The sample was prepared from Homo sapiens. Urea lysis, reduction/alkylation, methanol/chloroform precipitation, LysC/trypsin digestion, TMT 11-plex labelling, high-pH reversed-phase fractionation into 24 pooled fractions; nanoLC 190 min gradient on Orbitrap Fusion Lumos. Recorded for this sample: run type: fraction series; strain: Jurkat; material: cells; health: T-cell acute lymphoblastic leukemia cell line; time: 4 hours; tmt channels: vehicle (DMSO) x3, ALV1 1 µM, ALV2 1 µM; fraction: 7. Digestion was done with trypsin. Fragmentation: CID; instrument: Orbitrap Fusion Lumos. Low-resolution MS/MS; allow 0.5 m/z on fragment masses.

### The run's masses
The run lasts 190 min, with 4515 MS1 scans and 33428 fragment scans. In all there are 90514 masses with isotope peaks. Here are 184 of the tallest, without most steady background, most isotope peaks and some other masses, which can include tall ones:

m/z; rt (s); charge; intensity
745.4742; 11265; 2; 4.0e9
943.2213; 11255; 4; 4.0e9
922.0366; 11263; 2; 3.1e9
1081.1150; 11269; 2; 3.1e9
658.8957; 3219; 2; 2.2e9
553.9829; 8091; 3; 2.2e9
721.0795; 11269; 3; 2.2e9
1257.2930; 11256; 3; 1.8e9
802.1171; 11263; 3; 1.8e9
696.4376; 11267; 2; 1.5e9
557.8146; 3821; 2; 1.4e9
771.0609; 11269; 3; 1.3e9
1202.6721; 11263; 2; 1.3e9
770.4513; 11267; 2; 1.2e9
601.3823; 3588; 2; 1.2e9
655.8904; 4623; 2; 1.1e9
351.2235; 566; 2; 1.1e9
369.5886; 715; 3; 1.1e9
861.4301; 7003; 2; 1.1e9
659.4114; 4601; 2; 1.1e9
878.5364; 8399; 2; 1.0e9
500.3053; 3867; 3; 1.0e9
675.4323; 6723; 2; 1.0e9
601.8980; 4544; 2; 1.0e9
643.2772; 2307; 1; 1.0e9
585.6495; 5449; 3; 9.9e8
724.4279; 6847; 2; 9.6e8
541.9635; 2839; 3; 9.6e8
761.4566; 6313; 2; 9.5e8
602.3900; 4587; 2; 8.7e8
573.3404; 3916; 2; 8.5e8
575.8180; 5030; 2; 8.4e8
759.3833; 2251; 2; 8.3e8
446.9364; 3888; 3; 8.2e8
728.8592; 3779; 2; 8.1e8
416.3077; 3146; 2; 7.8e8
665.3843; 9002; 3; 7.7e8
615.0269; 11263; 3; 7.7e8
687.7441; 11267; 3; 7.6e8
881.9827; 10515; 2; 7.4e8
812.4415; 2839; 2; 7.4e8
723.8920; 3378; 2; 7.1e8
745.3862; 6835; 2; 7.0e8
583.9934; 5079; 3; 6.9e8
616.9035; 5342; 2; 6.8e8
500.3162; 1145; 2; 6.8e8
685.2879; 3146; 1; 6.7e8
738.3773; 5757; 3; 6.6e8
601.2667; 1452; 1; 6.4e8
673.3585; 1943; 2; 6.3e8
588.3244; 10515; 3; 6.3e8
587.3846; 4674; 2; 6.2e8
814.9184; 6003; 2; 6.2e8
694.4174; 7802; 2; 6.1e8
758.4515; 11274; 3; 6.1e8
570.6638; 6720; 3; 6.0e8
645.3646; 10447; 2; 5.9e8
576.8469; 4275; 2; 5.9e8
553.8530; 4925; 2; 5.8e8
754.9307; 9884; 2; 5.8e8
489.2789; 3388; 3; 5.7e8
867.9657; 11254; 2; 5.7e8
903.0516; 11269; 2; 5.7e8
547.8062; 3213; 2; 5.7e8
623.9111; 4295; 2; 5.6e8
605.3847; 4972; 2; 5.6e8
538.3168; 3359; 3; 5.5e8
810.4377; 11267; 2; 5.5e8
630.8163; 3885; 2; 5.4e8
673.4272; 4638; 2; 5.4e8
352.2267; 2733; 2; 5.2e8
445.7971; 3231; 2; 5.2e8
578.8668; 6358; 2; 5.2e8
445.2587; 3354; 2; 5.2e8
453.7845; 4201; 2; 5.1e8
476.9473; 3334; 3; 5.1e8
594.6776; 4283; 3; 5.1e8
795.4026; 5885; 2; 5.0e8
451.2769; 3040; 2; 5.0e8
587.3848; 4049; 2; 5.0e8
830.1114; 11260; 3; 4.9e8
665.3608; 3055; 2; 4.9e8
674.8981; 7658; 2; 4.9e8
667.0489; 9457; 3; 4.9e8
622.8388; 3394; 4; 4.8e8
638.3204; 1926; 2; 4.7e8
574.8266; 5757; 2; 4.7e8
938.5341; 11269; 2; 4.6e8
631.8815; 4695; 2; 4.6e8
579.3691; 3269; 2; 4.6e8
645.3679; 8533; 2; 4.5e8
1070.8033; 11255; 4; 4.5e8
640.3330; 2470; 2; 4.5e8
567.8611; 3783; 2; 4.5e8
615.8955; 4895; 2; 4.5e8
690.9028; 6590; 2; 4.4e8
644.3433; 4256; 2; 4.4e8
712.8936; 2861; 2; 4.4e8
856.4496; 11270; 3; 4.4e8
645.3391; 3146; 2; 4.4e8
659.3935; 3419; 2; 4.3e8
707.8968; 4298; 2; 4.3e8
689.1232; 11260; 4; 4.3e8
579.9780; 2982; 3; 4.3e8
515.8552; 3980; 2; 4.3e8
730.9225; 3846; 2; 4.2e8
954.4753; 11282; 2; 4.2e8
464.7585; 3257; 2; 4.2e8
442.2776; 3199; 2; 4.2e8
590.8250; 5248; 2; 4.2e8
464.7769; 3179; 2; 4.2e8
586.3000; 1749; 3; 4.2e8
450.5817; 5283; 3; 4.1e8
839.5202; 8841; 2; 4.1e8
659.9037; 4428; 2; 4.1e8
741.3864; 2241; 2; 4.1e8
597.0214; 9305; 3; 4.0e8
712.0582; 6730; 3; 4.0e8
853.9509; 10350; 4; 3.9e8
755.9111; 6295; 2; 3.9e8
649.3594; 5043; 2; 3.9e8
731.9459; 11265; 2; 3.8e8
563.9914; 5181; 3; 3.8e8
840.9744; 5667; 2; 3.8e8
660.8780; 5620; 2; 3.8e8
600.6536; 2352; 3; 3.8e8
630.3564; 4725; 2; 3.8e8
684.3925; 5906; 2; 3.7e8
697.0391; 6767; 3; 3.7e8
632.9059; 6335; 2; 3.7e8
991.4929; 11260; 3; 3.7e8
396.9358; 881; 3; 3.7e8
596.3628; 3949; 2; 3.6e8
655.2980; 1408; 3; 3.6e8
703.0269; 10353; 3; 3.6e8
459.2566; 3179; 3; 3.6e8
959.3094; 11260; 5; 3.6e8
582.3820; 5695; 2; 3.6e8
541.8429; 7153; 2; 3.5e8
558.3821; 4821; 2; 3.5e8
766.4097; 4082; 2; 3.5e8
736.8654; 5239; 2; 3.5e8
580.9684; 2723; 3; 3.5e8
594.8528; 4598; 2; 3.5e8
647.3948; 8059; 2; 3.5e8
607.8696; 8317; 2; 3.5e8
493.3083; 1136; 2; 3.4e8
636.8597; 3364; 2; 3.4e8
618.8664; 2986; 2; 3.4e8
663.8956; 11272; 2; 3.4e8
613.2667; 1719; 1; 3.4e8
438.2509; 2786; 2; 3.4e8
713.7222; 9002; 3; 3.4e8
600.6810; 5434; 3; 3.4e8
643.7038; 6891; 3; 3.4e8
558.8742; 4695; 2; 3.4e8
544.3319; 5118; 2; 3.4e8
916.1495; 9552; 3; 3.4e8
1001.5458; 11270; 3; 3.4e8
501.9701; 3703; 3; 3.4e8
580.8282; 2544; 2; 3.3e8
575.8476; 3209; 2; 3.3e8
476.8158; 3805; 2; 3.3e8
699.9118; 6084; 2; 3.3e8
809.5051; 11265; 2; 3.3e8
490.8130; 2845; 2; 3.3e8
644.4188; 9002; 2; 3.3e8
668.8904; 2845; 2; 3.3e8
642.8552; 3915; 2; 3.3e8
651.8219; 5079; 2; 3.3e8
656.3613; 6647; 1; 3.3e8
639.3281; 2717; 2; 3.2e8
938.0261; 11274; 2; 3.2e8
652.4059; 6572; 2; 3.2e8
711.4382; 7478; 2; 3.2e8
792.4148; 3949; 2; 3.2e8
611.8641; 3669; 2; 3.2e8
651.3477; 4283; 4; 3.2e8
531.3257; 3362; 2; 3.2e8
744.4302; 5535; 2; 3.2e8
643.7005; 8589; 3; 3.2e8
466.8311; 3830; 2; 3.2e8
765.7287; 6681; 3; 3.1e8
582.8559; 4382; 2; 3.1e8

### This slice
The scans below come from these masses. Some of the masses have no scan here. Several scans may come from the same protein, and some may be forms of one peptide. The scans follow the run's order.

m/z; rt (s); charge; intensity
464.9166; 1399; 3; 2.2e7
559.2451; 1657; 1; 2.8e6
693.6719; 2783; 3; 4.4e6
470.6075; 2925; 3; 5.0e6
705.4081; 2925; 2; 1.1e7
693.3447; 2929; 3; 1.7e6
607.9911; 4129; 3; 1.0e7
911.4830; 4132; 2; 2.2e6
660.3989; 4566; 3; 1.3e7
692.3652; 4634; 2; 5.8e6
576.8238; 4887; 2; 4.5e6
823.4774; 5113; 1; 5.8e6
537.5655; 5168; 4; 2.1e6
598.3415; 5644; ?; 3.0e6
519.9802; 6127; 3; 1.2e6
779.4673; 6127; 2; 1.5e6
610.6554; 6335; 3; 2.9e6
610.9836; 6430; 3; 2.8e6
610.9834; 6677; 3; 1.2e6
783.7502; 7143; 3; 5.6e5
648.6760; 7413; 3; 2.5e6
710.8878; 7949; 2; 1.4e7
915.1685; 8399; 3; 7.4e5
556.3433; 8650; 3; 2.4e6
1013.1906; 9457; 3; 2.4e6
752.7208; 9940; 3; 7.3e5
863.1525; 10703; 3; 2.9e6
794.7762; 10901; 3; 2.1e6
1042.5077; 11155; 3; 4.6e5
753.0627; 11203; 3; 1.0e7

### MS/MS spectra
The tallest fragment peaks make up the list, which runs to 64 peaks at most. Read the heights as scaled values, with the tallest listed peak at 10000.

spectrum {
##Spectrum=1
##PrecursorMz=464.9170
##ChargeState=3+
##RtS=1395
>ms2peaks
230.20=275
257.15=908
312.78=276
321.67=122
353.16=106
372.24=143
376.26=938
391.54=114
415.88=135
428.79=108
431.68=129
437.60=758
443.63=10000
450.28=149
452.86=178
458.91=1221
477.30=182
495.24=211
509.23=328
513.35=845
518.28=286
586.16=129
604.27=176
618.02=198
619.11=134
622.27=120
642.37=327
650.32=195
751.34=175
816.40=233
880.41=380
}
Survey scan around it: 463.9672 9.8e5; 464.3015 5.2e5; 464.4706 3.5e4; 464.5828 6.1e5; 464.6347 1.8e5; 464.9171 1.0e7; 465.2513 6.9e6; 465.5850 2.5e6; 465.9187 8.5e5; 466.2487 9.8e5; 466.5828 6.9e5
What it could be:
* [TMT6plex]-SM[Oxidation]WTEHK[TMT6plex] (prob. 99%)
Explained peaks:
257.15,y2 2+
376.26,y1
458.91,precursor-H2O 3+
495.24,y2-H2O
509.23,b6 2+
513.35,y2
642.37,y3
751.34,b4
880.41,b5

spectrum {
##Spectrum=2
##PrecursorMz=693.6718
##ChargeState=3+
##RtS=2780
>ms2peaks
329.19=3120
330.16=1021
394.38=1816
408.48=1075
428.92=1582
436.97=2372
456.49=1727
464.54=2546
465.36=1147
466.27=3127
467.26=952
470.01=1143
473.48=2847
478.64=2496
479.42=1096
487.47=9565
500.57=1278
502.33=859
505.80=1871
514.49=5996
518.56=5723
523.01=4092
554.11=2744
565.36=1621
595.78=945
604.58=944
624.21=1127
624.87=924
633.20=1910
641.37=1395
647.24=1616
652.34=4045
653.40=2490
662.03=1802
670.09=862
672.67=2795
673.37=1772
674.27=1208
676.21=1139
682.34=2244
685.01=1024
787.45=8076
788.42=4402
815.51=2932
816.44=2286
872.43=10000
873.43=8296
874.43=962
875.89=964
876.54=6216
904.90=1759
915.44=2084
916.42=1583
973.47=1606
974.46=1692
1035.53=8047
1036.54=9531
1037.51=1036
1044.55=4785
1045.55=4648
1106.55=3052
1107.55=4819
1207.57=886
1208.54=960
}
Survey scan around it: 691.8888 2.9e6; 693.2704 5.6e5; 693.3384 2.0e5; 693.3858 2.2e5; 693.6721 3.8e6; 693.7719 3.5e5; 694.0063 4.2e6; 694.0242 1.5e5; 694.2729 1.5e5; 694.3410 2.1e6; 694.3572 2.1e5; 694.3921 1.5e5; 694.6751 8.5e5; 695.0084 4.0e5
What it could be:
* [TMT6plex]-QGSGNNWAYGYSVHGPR (prob. 99%)
Explained peaks:
329.19,y3
436.97,y8 2+
466.27,y4
467.26,y4 13C
502.33,b3
518.56,y9 2+
523.01,b8 2+
554.11,y10 2+
565.36,y5
604.58,b9 2+
652.34,y6
673.37,b5
787.45,b6
788.42,b6 13C
815.51,y7
872.43,y8
875.89,b14 2+
904.90,b15 2+
973.47,b7
1035.53,y9
1044.55,b8
1106.55,y10
1207.57,b9

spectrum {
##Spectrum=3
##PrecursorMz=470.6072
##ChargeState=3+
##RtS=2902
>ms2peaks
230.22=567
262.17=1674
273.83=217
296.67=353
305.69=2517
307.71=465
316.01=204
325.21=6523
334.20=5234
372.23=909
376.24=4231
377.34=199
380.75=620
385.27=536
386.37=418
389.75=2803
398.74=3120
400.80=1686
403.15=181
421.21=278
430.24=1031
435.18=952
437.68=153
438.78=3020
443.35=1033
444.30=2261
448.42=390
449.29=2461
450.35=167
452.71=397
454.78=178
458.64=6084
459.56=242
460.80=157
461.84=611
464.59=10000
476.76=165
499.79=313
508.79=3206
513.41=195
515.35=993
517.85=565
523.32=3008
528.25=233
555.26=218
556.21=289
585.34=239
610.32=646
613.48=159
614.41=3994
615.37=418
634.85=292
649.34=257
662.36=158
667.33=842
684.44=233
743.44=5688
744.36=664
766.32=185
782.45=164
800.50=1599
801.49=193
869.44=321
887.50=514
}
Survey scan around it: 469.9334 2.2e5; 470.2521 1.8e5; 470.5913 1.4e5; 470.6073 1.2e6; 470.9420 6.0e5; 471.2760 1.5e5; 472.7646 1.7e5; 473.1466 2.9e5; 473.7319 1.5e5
What it could be:
* [TMT6plex]-LTAVEGSM[Oxidation]K[TMT6plex] (prob. 99%)
Explained peaks:
262.17,y2 2+
305.69,y3 2+
307.71,b4 2+
334.20,y4 2+
372.23,b5 2+
376.24,y1
377.34,y1 13C
389.75,y5-H2O 2+
398.74,y5 2+
400.80,b6 2+
435.18,b7-H2O 2+
444.30,b2 or b7 2+
448.42,y6 2+
464.59,precursor-H2O 3+
508.79,b8-H2O 2+
515.35,b3
517.85,b8 2+
523.32,y2
610.32,y3
614.41,b4
615.37,b4 13C
649.34,y4-H2O
667.33,y4
743.44,b5
744.36,b5 13C
800.50,b6
801.49,b6 13C
887.50,b7

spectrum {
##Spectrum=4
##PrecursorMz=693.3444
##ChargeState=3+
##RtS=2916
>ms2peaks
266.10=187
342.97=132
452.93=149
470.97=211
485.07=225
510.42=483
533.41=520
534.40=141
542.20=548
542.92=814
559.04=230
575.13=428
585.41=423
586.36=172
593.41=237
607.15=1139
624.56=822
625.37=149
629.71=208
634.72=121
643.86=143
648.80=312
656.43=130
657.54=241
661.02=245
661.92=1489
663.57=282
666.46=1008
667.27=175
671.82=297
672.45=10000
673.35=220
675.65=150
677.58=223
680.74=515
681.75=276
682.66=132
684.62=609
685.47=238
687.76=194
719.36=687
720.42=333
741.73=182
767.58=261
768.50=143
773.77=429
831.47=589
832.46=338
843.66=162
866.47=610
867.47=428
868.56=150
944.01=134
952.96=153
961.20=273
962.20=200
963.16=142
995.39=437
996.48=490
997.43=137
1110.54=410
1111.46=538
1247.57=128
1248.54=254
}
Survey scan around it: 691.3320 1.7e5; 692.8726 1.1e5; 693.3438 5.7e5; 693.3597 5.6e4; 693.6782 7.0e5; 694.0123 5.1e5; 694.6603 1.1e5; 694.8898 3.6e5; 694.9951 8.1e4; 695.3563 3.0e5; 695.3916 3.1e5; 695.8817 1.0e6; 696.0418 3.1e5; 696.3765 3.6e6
What it could be:
* [TMT6plex]-LGGQVM[Oxidation]HDEFGEGTVTR (prob. 99%)
Explained peaks:
585.41,b4
586.36,b4 13C
607.15,b9 2+
624.56,y11 2+
666.46,b5-H2O
667.27,b5-H2O 13C
719.36,y7
720.42,y7 13C
831.47,b6
832.46,b6 13C
866.47,y8
867.47,y8 13C
995.39,y9
1110.54,y10
1247.57,y11

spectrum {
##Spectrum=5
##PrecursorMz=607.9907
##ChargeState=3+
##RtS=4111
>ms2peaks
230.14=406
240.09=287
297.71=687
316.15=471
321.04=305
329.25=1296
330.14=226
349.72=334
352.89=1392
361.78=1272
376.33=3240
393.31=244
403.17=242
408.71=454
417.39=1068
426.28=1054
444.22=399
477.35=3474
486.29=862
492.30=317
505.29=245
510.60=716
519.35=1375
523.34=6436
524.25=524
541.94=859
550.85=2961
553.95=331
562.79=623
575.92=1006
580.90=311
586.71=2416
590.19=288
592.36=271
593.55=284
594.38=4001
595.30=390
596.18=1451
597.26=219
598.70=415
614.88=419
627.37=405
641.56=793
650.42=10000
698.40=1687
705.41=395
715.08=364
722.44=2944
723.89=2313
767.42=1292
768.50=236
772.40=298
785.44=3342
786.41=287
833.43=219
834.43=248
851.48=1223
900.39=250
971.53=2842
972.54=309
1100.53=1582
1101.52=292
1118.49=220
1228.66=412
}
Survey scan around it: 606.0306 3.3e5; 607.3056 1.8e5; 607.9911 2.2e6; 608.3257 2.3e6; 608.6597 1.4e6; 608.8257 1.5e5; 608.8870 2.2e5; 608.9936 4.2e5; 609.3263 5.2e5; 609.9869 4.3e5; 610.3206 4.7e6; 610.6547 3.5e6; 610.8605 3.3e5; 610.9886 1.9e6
What it could be:
* [TMT6plex]-VPSNASWEQAM[Oxidation]K[TMT6plex] (prob. 99%)
Explained peaks:
297.71,y3 2+
329.25,b1
361.78,y4 2+
376.33,y1
393.31,b6 2+
426.28,b2
477.35,b7-H2O 2+
486.29,b7 2+
505.29,y2-H2O
519.35,y6 2+
523.34,y2
524.25,y2 13C
541.94,b8-H2O 2+
550.85,b8 2+
562.79,y7 2+
594.38,y3
595.30,y3 13C
614.88,b9 2+
627.37,b4
650.42,b10 2+
698.40,b5
705.41,y4-NH3
722.44,y4
723.89,b11 2+
767.42,b6-H2O
768.50,b6-H2O 13C
785.44,b6
786.41,b6 13C
833.43,y5-H2O
834.43,y5-NH3
851.48,y5
971.53,b7
972.54,b7 13C
1100.53,b8
1101.52,b8 13C
1228.66,b9

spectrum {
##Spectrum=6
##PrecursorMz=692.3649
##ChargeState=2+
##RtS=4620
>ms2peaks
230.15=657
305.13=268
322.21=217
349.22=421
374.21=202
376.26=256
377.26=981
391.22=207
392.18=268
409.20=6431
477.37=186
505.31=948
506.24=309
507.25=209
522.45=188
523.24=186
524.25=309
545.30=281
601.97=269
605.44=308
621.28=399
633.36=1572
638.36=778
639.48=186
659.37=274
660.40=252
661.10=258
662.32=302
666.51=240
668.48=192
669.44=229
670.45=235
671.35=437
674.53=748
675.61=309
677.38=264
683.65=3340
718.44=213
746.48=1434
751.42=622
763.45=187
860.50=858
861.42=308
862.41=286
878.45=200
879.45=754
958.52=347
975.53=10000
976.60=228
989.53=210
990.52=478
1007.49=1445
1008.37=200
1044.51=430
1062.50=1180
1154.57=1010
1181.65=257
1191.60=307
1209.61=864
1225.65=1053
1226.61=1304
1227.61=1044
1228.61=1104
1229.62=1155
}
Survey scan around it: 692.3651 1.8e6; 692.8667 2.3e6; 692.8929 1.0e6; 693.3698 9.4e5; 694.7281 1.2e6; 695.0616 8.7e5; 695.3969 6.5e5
What it could be:
* [TMT6plex]-FQQINDSFR (prob. 99%)
Explained peaks:
305.13,y2-NH3
322.21,y2
349.22,a1
376.26,y6 2+
377.26,b1
391.22,y3-H2O
392.18,y3-NH3
409.20,y3
477.37,a2
505.31,b2
524.25,y4
605.44,a3
621.28,y5-NH3
633.36,b3
638.36,y5
639.48,y5 13C
683.65,precursor-H2O 2+
718.44,a4
746.48,b4
751.42,y6
860.50,b5
879.45,y7
958.52,b6-NH3
975.53,b6
976.60,b6 13C
989.53,y8-H2O
990.52,y8-NH3
1007.49,y8
1008.37,y8 13C
1044.51,b7-H2O
1062.50,b7
1181.65,a8
1191.60,b8-H2O
1209.61,b8

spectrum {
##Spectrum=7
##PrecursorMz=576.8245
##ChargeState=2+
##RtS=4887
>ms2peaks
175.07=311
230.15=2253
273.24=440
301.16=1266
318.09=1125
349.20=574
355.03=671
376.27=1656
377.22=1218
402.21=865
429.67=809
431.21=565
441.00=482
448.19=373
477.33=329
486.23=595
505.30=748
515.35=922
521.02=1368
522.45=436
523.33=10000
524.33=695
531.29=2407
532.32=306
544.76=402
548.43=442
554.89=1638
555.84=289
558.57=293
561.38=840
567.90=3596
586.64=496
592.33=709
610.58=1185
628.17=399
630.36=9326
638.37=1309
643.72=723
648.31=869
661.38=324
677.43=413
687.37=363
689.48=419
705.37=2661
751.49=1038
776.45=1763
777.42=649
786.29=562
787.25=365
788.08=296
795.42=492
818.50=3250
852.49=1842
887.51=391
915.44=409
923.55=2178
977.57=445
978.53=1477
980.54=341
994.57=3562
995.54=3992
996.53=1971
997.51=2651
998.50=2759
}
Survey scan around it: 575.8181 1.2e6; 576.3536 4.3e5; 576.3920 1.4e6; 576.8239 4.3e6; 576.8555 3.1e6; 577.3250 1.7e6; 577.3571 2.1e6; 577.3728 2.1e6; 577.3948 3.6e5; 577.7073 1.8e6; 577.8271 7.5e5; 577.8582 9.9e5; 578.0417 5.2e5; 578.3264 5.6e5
What it could be:
* [TMT6plex]-FQSIIC[Carbamidomethyl]R (prob. 99%)
Explained peaks:
175.07,y1
318.09,y2-NH3
349.20,a1
377.22,b1
431.21,y3-NH3
448.19,y3
477.33,a2
505.30,b2
561.38,y4
567.90,precursor-H2O 2+
592.33,b3
630.36,y5-H2O
648.31,y5
677.43,a4
687.37,b4-H2O
705.37,b4
776.45,y6
777.42,y6 13C
818.50,b5
978.53,b6

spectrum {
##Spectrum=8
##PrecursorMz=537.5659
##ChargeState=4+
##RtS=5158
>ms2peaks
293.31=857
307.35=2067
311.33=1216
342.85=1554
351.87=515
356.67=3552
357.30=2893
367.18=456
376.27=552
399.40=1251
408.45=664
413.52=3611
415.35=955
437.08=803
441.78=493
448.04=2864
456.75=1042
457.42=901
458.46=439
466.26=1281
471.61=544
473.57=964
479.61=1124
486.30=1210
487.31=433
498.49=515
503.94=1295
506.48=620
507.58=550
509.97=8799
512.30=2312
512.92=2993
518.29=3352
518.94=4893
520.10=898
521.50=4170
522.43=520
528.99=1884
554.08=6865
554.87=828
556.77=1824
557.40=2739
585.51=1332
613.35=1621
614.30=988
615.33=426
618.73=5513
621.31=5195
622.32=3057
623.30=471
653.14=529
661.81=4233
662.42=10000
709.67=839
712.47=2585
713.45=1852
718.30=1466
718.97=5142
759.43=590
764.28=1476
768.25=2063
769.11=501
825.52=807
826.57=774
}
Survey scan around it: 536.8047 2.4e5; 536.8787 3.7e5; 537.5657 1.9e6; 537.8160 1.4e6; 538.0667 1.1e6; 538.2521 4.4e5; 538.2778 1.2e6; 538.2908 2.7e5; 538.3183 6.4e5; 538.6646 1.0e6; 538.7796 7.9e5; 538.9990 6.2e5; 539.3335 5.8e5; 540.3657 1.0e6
What it could be:
* [TMT6plex]-HVFVLSEAGK[TMT6plex]PVYSR (prob. 99%)
Explained peaks:
307.35,b3 2+
311.33,y5 2+
356.67,b4 2+
367.18,b1
413.52,b5 2+
456.75,b6 2+
466.26,b2
512.30,b7-H2O 2+ or y12 3+
518.29,y7 2+
521.50,b7 2+
554.08,y8 2+
556.77,b8 2+
585.51,b9 2+ or a3
613.35,b3
618.73,y9 2+
621.31,y5
661.81,y10 2+
712.47,b4
718.30,y11 2+
764.28,b10 2+
768.25,y12 2+
825.52,b5

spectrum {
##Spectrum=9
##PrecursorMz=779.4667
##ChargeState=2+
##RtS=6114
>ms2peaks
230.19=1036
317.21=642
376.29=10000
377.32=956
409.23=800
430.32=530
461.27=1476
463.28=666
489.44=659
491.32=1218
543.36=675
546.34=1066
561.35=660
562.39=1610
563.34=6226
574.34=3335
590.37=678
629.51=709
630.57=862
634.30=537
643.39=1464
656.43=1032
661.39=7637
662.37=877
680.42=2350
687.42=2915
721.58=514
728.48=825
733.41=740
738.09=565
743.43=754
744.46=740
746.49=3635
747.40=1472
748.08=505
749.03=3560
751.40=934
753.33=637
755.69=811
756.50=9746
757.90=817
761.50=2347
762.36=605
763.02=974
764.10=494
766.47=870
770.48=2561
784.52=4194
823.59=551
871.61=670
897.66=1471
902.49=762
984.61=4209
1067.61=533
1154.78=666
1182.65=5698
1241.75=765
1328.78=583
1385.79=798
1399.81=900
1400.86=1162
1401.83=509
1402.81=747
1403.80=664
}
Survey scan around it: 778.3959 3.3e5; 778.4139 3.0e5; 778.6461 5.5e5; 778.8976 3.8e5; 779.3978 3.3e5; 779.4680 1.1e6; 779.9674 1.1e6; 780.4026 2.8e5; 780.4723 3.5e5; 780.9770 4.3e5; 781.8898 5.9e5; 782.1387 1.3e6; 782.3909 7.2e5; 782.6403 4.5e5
What it could be:
* [TMT6plex]-SSGISLPPVDK[TMT6plex] (prob. 99%)
Explained peaks:
317.21,b1
376.29,y1 or a2
461.27,b3
491.32,y2
546.34,a4
574.34,b4
590.37,y3
643.39,b5-H2O
661.39,b5
662.37,b5 13C
687.42,y4
746.49,a6
756.50,b6-H2O
766.47,y5-H2O
770.48,precursor-H2O 2+
784.52,y5
871.61,b7
897.66,y6
984.61,y7
1067.61,b9
1154.78,y9
1182.65,b10
1241.75,y10

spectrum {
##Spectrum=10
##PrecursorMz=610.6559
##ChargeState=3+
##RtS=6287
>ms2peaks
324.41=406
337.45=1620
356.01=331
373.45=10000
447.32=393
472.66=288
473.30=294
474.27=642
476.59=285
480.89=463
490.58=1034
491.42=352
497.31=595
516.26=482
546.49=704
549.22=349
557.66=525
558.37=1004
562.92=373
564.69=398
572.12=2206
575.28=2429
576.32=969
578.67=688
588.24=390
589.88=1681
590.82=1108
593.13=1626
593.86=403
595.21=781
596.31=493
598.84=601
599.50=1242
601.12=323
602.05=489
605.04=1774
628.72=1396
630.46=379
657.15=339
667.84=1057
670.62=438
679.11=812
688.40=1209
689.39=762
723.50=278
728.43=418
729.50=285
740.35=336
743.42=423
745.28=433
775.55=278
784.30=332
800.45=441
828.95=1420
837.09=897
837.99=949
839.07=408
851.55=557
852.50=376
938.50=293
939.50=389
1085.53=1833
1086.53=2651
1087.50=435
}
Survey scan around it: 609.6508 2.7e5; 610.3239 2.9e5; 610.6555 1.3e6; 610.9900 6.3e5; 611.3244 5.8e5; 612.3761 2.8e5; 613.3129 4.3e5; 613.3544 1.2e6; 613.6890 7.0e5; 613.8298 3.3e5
What it could be:
* [TMT6plex]-RFPDFSYITQNGR (prob. 99%)
Explained peaks:
373.45,b4 2+
474.27,y4
490.58,b6 2+
516.26,b2-NH3
558.37,y5-NH3
572.12,b7 2+
575.28,y5
576.32,y5 13C
605.04,precursor-H2O 3+
628.72,b8 2+
630.46,b3
679.11,b9 2+
688.40,y6
728.43,b4-NH3
745.28,b4
851.55,y7
852.50,y7 13C
938.50,y8
1085.53,y9

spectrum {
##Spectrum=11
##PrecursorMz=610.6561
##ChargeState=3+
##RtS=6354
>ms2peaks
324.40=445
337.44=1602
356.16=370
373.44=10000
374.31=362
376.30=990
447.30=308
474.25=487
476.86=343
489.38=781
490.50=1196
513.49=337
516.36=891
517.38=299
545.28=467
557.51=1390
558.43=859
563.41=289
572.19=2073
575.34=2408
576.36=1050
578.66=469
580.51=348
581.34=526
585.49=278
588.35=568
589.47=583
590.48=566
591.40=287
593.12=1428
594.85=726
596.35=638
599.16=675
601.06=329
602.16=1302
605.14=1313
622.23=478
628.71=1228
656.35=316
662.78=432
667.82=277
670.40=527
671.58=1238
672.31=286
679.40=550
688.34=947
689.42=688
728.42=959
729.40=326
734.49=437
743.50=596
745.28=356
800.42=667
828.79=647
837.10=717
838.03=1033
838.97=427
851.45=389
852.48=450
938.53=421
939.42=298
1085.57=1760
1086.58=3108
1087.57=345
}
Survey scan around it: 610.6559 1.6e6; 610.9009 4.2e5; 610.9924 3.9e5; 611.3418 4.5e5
Same precursor as scan 10. Shared peaks include that scan's b7 2+, b8 2+, y4, y5, y6, y7, y8 and y9.
What it could be:
* [TMT6plex]-RFPDFSYITQNGR (prob. 99%)
Explained peaks:
373.44,b4 2+
474.25,y4
490.50,b6 2+
516.36,b2-NH3
517.38,b2-NH3 13C
572.19,b7 2+
575.34,y5
576.36,y5 13C
601.06,y10 2+
628.71,b8 2+
688.34,y6
728.42,b4-NH3
729.40,b4-NH3 13C
851.45,y7
938.53,y8
939.42,y8 13C
1085.57,y9

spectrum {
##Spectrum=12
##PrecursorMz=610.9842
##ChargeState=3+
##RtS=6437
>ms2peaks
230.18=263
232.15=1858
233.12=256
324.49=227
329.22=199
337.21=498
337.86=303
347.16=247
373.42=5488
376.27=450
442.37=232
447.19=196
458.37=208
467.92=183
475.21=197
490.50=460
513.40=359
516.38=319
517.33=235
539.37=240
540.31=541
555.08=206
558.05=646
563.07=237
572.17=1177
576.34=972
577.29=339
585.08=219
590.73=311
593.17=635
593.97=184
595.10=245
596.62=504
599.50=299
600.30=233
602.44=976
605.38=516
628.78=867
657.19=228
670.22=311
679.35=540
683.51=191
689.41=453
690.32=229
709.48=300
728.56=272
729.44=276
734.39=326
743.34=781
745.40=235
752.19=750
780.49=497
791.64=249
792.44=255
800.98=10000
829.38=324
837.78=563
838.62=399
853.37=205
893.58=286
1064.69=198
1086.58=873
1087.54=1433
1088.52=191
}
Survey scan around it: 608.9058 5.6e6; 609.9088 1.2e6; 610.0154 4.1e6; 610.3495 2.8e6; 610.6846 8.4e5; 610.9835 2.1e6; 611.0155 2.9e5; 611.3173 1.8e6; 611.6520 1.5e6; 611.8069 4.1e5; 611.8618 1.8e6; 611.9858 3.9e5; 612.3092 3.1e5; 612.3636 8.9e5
Relative to scan 11, this peptide measures about 0.98 Da heavier. Recurring here: scan 11's b4 2+, b6 2+, b7 2+ and b8 2+.
What it could be:
* [TMT6plex]-RFPDFSYITQN[Deamidated]GR (prob. 95%)
Explained peaks:
232.15,y2
347.16,y3
373.42,b4 2+
490.50,b6 2+
516.38,b2-NH3
572.17,b7 2+
576.34,y5
577.29,y5 13C
602.44,a3
628.78,b8 2+
689.41,y6
690.32,y6 13C
745.40,b4
1086.58,y9

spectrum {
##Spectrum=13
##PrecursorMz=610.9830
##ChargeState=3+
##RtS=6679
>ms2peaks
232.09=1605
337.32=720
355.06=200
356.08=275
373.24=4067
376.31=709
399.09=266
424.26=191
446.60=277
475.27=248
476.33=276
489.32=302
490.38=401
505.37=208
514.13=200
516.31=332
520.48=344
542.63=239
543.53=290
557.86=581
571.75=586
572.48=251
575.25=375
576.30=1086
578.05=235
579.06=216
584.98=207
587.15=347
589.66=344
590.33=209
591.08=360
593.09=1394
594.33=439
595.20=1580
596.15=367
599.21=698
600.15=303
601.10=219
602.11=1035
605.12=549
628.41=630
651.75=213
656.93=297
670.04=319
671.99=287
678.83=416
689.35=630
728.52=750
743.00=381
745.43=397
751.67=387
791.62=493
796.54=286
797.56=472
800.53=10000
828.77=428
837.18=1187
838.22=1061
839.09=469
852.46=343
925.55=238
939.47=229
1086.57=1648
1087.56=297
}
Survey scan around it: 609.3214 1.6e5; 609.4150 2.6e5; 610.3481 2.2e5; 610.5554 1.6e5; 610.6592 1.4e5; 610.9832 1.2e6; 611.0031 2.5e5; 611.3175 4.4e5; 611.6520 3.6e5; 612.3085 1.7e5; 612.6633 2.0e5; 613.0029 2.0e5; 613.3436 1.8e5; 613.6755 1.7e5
Same precursor as scan 12, but 4 min later. Shared peaks include that scan's b4, b4 2+, b6 2+, b8 2+, y2, y5, y6 and y9.
What it could be:
* [TMT6plex]-RFPDFSYITQN[Deamidated]GR (prob. 99%)
Explained peaks:
232.09,y2
373.24,b4 2+
475.27,y4
490.38,b6 2+
505.37,a2
576.30,y5
593.09,y10-NH3 2+
628.41,b8 2+
689.35,y6
743.00,b10 2+
745.43,b4
800.53,b11 2+
852.46,y7
939.47,y8
1086.57,y9
1087.56,y9 13C

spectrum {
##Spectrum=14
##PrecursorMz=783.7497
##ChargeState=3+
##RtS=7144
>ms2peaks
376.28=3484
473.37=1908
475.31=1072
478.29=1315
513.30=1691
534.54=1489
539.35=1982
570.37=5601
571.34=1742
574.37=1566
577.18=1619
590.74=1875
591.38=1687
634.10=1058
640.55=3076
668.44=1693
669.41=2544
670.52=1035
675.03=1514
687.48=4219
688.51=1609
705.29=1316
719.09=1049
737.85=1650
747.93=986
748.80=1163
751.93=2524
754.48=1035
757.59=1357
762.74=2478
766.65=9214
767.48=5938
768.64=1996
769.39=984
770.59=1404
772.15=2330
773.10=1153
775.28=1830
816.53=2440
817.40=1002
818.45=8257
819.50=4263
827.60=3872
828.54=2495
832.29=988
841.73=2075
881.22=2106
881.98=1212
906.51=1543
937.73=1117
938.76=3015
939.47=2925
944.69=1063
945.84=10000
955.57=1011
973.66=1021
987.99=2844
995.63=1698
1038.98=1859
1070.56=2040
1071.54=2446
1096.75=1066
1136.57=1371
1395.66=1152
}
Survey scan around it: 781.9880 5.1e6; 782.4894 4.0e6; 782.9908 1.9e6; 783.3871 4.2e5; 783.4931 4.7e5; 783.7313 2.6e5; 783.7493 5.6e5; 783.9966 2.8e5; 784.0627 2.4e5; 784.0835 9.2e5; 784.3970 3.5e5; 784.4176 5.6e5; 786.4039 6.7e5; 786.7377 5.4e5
What it could be:
* [TMT6plex]-NMVIMPGYC[Carbamidomethyl]VQGTVGHK[TMT6plex] (prob. 99%)
Explained peaks:
376.28,y1
475.31,b2
513.30,y2
570.37,y3
571.34,y3 13C
574.37,b3
669.41,y4
670.52,y4 13C
687.48,b4
688.51,b4 13C
757.59,y12-H2O 2+
766.65,y12 2+
770.59,y5
818.45,b5
819.50,b5 13C
827.60,y6
828.54,y6 13C
955.57,y7

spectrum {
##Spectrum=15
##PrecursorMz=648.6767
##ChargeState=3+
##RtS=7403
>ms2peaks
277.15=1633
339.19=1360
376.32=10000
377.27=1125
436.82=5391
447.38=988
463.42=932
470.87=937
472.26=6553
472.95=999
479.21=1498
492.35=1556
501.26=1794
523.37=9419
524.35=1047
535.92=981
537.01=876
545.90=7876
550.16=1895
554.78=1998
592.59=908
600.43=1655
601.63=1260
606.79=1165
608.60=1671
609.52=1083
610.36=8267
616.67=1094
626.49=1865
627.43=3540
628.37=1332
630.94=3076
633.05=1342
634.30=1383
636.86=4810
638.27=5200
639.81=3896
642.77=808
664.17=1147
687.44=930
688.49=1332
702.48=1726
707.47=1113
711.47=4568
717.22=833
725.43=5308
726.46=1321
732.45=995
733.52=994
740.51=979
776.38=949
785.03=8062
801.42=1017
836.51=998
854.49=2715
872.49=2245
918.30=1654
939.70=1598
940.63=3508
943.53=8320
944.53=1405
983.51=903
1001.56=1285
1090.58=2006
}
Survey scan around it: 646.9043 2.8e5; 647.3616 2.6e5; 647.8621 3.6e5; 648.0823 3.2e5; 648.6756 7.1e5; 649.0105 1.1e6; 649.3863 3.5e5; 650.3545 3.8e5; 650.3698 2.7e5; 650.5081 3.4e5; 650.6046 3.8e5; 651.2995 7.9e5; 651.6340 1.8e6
What it could be:
* [TMT6plex]-EAGLSNAAFESDFK[TMT6plex] (prob. 99%)
Explained peaks:
376.32,y1
377.27,y1 13C
436.82,b7 2+
463.42,b8-H2O 2+
472.26,b8 2+
501.26,y6 2+
523.37,y2
524.35,y2 13C
545.90,b9 2+
600.43,b4
610.36,b10 2+
638.27,y3
642.77,precursor-H2O 3+
687.44,b5
702.48,b12-H2O 2+
711.47,b12 2+
725.43,y4
726.46,y4 13C
785.03,b13 2+
801.42,b6
854.49,y5
872.49,b7
943.53,b8
944.53,b8 13C
983.51,y6-H2O
1001.56,y6
1090.58,b9

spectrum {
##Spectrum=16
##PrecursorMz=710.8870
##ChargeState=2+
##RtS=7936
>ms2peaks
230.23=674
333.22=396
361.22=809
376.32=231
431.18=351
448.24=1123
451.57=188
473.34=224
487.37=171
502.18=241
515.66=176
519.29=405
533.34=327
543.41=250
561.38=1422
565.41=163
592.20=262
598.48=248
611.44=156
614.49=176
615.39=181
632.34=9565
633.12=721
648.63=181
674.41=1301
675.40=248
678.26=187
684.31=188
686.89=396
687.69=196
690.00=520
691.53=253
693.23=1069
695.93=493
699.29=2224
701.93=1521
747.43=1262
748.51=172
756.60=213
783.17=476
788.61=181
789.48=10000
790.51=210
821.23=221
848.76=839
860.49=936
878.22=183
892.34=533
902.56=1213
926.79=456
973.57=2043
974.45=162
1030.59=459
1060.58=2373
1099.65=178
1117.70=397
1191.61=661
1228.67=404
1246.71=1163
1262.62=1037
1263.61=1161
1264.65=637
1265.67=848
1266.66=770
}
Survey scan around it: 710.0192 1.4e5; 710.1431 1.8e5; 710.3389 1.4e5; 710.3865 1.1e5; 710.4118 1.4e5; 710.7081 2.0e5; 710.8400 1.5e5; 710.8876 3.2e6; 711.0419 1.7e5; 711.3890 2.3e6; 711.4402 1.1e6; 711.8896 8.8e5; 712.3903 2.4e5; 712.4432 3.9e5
What it could be:
* [TMT6plex]-MSLIDLAGSER (prob. 99%)
Explained peaks:
333.22,a1
361.22,b1
448.24,y4 or b2
502.18,y5-NH3
519.29,y5
533.34,a3
543.41,b3-H2O
561.38,b3
632.34,y6
674.41,b4
675.40,b4 13C
701.93,precursor-H2O 2+
747.43,y7
748.51,y7 13C
789.48,b5
790.51,b5 13C
860.49,y8
902.56,b6
973.57,y9 or b7
1030.59,b8
1060.58,y10
1099.65,b9-H2O
1117.70,b9
1228.67,b10-H2O
1246.71,b10

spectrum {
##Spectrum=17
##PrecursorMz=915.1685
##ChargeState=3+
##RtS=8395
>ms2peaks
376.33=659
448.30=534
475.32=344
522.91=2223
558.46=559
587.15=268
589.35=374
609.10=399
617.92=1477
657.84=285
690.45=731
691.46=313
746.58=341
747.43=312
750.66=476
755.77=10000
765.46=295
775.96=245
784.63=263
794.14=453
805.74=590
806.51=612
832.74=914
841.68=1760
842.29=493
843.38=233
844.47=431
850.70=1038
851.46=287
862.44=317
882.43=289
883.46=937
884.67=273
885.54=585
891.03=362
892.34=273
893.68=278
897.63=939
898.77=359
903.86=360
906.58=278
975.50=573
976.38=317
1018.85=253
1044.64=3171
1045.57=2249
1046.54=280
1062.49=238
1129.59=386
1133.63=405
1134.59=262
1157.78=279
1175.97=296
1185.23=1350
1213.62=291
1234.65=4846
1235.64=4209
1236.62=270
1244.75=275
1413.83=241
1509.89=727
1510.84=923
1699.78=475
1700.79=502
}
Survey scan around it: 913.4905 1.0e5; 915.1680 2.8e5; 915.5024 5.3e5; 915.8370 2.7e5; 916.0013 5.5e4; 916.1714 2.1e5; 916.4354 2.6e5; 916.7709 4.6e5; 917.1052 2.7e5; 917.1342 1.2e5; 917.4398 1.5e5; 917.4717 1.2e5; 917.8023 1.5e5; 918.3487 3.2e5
What it could be:
* [TMT6plex]-GDGGSTTGLSATPPASLPGSLTNVK[TMT6plex] (prob. 99%)
Explained peaks:
376.33,y1
475.32,y2
522.91,y8 2+
589.35,y3
617.92,b12 2+
690.45,y4
691.46,y4 13C
755.77,y13 2+
794.14,b16 2+
832.74,y15-H2O 2+
841.68,y15 2+ or b17-H2O 2+
844.47,b8-H2O
850.70,b17 2+
862.44,b8
975.50,b9
976.38,b9 13C
1044.64,y8
1045.57,y8 13C
1062.49,b10
1133.63,b11
1134.59,b11 13C
1157.78,y9
1234.65,b12
1235.64,b12 13C
1244.75,y10
1509.89,y13
1699.78,b17
1700.79,b17 13C

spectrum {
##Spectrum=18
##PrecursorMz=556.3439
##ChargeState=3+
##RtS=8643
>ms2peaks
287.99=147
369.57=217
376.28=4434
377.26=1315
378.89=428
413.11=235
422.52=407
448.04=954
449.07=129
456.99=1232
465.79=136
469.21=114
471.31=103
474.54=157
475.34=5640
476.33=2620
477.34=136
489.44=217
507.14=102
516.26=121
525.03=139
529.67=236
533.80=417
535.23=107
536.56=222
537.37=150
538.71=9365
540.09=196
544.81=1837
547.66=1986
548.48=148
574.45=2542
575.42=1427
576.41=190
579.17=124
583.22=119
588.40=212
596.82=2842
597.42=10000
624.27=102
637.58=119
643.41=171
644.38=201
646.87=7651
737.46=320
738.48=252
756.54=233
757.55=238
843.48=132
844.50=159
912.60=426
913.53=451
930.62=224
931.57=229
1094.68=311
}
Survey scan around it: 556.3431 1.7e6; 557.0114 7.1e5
What it could be:
* [TMT6plex]-QITALSSYVVK[TMT6plex] (prob. 99%)
Explained peaks:
376.28,y1
377.26,y1 13C
378.89,b5 2+
422.52,b6 2+
475.34,y2
538.71,b8-H2O 2+
547.66,b8 2+
574.45,y3
596.82,b9 2+
646.87,b10 2+
737.46,y4
756.54,b5
912.60,b7-H2O
913.53,b7-NH3
930.62,b7

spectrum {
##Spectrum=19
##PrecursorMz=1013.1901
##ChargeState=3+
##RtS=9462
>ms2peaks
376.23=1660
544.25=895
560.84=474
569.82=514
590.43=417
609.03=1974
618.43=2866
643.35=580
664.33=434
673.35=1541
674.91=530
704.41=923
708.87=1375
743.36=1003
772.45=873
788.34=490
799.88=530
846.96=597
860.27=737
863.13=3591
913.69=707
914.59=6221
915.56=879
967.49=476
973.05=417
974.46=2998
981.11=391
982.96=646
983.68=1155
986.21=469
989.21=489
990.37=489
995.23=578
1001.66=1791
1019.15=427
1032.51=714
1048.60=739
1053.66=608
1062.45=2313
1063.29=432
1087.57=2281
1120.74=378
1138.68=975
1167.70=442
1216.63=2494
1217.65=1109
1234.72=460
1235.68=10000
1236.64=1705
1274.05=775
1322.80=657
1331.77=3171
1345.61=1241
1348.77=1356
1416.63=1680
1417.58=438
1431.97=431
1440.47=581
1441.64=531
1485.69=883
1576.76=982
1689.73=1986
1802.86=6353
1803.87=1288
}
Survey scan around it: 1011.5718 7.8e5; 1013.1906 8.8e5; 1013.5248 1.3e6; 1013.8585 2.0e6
What it could be:
* [TMT6plex]-IGNEESDLEEAC[Carbamidomethyl]ILPHSPINVDK[TMT6plex] (prob. 99%)
Explained peaks:
376.23,y1
544.25,b8 2+
569.82,y8 2+
590.43,y3
609.03,b9 2+
618.43,y9 2+
643.35,b4
673.35,b10 2+
674.91,y10 2+
704.41,y4
708.87,b11 2+
772.45,b5
846.96,y13 2+
914.59,y6
915.56,y6 13C
974.46,b7
1001.66,y7
1019.15,b16 2+
1032.51,y16 2+
1053.66,b17-H2O 2+
1062.45,b17 2+
1087.57,b8
1120.74,y8-H2O
1138.68,y8
1167.70,b19 2+
1216.63,b9
1235.68,y9
1236.64,y9 13C
1274.05,b21 2+
1322.80,b22-H2O 2+
1331.77,b22 2+
1345.61,b10
1348.77,y10
1416.63,b11
1417.58,b11 13C
1576.76,b12
1689.73,b13
1802.86,b14
1803.87,b14 13C

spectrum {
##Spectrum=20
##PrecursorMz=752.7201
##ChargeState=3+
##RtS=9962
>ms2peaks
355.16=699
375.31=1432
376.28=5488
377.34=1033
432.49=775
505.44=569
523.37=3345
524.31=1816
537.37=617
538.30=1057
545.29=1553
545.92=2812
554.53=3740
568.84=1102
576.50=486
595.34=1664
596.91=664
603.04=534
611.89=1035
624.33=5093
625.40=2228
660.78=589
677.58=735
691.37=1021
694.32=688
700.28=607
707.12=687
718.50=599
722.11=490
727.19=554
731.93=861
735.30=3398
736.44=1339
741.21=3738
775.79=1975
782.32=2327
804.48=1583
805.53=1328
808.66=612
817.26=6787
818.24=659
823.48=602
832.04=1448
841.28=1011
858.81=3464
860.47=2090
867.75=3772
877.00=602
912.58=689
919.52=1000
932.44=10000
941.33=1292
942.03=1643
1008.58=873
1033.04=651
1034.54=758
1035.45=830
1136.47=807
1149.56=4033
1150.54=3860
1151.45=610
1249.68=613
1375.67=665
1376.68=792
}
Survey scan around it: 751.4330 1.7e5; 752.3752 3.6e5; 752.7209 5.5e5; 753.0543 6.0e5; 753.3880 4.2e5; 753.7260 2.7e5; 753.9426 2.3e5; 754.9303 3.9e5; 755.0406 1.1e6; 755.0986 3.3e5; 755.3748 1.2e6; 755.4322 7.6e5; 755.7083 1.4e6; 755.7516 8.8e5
What it could be:
* [TMT6plex]-SFNLLDDDPEQETFK[TMT6plex] (prob. 99%)
Explained peaks:
376.28,y1
377.34,y1 13C
523.37,y2
545.29,y7-H2O 2+
554.53,y7 2+
611.89,y8 2+
624.33,y3
625.40,y3 13C
691.37,b4
804.48,b5
817.26,b12 2+
867.75,b13 2+
919.52,b6
941.33,b14 2+
1034.54,b7
1149.56,b8
1375.67,b10

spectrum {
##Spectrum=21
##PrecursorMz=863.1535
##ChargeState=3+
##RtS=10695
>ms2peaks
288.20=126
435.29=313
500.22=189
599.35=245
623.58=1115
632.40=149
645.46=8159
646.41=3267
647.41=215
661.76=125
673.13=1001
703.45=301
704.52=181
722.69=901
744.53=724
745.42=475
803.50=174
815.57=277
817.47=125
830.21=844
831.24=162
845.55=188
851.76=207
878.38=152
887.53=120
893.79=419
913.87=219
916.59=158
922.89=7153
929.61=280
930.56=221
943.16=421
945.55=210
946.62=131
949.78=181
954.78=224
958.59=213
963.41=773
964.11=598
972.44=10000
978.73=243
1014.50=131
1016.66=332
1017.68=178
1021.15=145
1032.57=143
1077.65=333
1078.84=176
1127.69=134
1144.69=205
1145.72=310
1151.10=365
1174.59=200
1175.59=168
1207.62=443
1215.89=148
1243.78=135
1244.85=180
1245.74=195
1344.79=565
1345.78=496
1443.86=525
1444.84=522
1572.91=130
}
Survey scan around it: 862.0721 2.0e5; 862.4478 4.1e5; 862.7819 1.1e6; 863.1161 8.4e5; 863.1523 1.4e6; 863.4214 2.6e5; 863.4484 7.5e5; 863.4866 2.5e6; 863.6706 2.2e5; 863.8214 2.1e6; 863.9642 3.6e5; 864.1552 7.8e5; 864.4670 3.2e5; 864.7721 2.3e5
What it could be:
* [TMT6plex]-IASGTSAQTQAVVQSNAVPLFLR (prob. 99%)
Explained peaks:
435.29,y3
623.58,b11 2+
645.46,y5
646.41,y5 13C
673.13,b12 2+
722.69,b13 2+
744.53,y6
815.57,y7
817.47,b7
830.21,b15 2+
922.89,b17 2+
929.61,y8
945.55,b8
946.62,b8 13C
972.44,b18 2+
1016.66,y9
1017.68,y9 13C
1144.69,y10
1243.78,y11
1245.74,b11
1344.79,b12
1345.78,b12 13C
1443.86,b13
1444.84,b13 13C

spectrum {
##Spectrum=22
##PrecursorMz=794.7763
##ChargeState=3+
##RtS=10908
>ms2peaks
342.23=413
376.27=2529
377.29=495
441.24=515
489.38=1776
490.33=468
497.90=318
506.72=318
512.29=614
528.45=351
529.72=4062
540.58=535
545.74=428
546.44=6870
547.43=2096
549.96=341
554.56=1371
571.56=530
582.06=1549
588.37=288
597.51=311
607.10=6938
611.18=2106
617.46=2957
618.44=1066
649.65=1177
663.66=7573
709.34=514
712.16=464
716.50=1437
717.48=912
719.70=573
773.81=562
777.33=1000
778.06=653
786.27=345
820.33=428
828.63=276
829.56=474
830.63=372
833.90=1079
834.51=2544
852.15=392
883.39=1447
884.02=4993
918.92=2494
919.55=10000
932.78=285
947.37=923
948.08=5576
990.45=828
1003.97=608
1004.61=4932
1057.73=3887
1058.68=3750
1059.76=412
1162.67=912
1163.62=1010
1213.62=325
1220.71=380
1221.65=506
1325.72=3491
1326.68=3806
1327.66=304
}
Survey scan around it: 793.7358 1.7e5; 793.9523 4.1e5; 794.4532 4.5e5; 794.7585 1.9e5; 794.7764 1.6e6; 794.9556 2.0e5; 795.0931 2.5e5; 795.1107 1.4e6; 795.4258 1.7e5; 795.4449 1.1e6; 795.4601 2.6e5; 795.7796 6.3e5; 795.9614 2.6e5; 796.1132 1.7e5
What it could be:
* [TMT6plex]-LGHGSSEDEAIPMLVAGLK[TMT6plex] (prob. 99%)
Explained peaks:
376.27,y1
377.29,y1 13C
489.38,y2
490.33,y2 13C
528.45,y3-H2O
529.72,y8 2+
546.44,y3
547.43,y3 13C
607.10,b10 2+
617.46,y4
618.44,y4 13C
663.66,b11 2+
716.50,y5
777.33,b13 2+
829.56,y6
833.90,b14 2+
883.39,b15 2+
918.92,b16 2+
947.37,b17 2+
1003.97,b18 2+
1057.73,y8
1325.72,b11

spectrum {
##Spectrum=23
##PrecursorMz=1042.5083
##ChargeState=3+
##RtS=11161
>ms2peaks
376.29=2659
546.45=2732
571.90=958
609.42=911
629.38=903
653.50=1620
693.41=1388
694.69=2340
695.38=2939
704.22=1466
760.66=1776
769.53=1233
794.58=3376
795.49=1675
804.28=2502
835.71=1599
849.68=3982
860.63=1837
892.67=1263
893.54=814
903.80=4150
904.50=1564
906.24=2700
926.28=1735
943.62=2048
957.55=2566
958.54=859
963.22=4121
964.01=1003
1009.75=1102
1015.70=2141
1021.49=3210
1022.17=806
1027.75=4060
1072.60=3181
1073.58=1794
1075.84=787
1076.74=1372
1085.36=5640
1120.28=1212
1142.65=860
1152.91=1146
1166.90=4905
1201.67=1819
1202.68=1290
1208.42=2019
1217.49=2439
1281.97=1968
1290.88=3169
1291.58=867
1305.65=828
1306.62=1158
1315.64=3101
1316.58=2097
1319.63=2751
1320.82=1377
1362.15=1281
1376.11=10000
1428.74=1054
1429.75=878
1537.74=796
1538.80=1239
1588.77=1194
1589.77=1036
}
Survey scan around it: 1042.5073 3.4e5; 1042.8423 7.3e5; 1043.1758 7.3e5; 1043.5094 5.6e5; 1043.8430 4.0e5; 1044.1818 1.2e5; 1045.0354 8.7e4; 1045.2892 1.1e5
What it could be:
* [TMT6plex]-LEHFGISEYTMC[Carbamidomethyl]LNEDYTM[Oxidation]GLK[TMT6plex] (prob. 99%)
Explained peaks:
376.29,y1
546.45,y3
571.90,b8 2+
609.42,b3
653.50,b9 2+
693.41,y4
769.53,b11 2+
794.58,y5
849.68,b12 2+
860.63,y12 2+
906.24,b13 2+
957.55,y6
958.54,y6 13C
963.22,b14 2+
1027.75,b15 2+
1072.60,y7
1073.58,y7 13C
1075.84,b16-H2O 2+
1085.36,b16 2+
1142.65,b8
1166.90,b17 2+
1201.67,y8
1202.68,y8 13C
1217.49,b18 2+
1290.88,b19 2+
1305.65,b9
1315.64,y9
1316.58,y9 13C
1376.11,b21 2+
1428.74,y10
1429.75,y10 13C
1537.74,b11
1588.77,y11
1589.77,y11 13C

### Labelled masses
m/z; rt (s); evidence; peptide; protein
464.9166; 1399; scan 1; [TMT6plex]-SM[Oxidation]WTEHK[TMT6plex]; PRPF40A
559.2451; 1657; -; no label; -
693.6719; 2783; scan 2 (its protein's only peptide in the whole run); [TMT6plex]-QGSGNNWAYGYSVHGPR; TUBD1 (rests on one peptide)
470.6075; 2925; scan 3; [TMT6plex]-LTAVEGSM[Oxidation]K[TMT6plex]; EDC4
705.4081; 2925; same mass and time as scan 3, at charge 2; [TMT6plex]-LTAVEGSM[Oxidation]K[TMT6plex]; EDC4
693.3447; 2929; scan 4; [TMT6plex]-LGGQVM[Oxidation]HDEFGEGTVTR; HERC2
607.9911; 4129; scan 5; [TMT6plex]-VPSNASWEQAM[Oxidation]K[TMT6plex]; PRPF40A (or a close relative)
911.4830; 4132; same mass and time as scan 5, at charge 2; [TMT6plex]-VPSNASWEQAM[Oxidation]K[TMT6plex]; PRPF40A (or a close relative)
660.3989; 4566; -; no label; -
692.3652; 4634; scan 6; [TMT6plex]-FQQINDSFR; EDC4
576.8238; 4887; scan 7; [TMT6plex]-FQSIIC[Carbamidomethyl]R; HERC2
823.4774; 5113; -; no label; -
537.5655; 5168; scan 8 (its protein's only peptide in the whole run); [TMT6plex]-HVFVLSEAGK[TMT6plex]PVYSR; MON1A (rests on one peptide)
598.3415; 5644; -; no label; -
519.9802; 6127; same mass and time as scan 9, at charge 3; [TMT6plex]-SSGISLPPVDK[TMT6plex]; HERC2
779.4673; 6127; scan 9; [TMT6plex]-SSGISLPPVDK[TMT6plex]; HERC2
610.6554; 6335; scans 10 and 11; [TMT6plex]-RFPDFSYITQNGR; INTS11
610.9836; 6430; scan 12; [TMT6plex]-RFPDFSYITQN[Deamidated]GR; INTS11
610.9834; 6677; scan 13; [TMT6plex]-RFPDFSYITQN[Deamidated]GR; INTS11
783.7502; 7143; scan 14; [TMT6plex]-NMVIMPGYC[Carbamidomethyl]VQGTVGHK[TMT6plex]; INTS11
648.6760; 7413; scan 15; [TMT6plex]-EAGLSNAAFESDFK[TMT6plex]; KIF18A
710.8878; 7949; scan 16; [TMT6plex]-MSLIDLAGSER; KIF18A (or a close relative)
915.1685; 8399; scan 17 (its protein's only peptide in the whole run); [TMT6plex]-GDGGSTTGLSATPPASLPGSLTNVK[TMT6plex]; BRAF (rests on one peptide)
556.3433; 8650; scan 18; [TMT6plex]-QITALSSYVVK[TMT6plex]; HERC2
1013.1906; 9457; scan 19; [TMT6plex]-IGNEESDLEEAC[Carbamidomethyl]ILPHSPINVDK[TMT6plex]; HERC2 (or a close relative)
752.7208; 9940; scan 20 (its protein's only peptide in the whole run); [TMT6plex]-SFNLLDDDPEQETFK[TMT6plex]; DCAF17 (rests on one peptide)
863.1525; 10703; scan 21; [TMT6plex]-IASGTSAQTQAVVQSNAVPLFLR; KPNA3
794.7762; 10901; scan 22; [TMT6plex]-LGHGSSEDEAIPMLVAGLK[TMT6plex]; HERC2
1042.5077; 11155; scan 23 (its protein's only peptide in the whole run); [TMT6plex]-LEHFGISEYTMC[Carbamidomethyl]LNEDYTM[Oxidation]GLK[TMT6plex]; SKA3 (rests on one peptide)
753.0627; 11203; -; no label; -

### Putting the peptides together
- Scans 1 and 5: 2 peptides of Pre-mRNA-processing factor 40 homolog A (PRPF40A, O75400). These scans cover residues 144-150 and 409-420 of its 957 residues. 1 of the peptides could also come from a close relative.
- Scans 3 and 6: 2 peptides of Enhancer of mRNA-decapping protein 4 (EDC4, Q6P2E9). These scans cover residues 1074-1082 and 1134-1142 of its 1401 residues.
- Scans 4, 7, 9, 18, 19 and 22: 6 peptides of E3 ubiquitin-protein ligase HERC2 (HERC2, O95714). These scans cover residues 169-179, 344-350, 583-601, 1572-1594, 2219-2235 and 3038-3048 of its 4834 residues. 1 of the peptides could also come from a close relative.
- Scans 10, 11, 12, 13 and 14: 2 peptides of Integrator complex subunit 11 (INTS11, Q5TA45). These scans cover residues 44-56 and 346-362 of its 600 residues.
- Scans 15 and 16: 2 peptides of Kinesin-like protein KIF18A (KIF18A, Q8NI77). These scans cover residues 254-264 and 589-602 of its 898 residues. 1 of the peptides could also come from a close relative.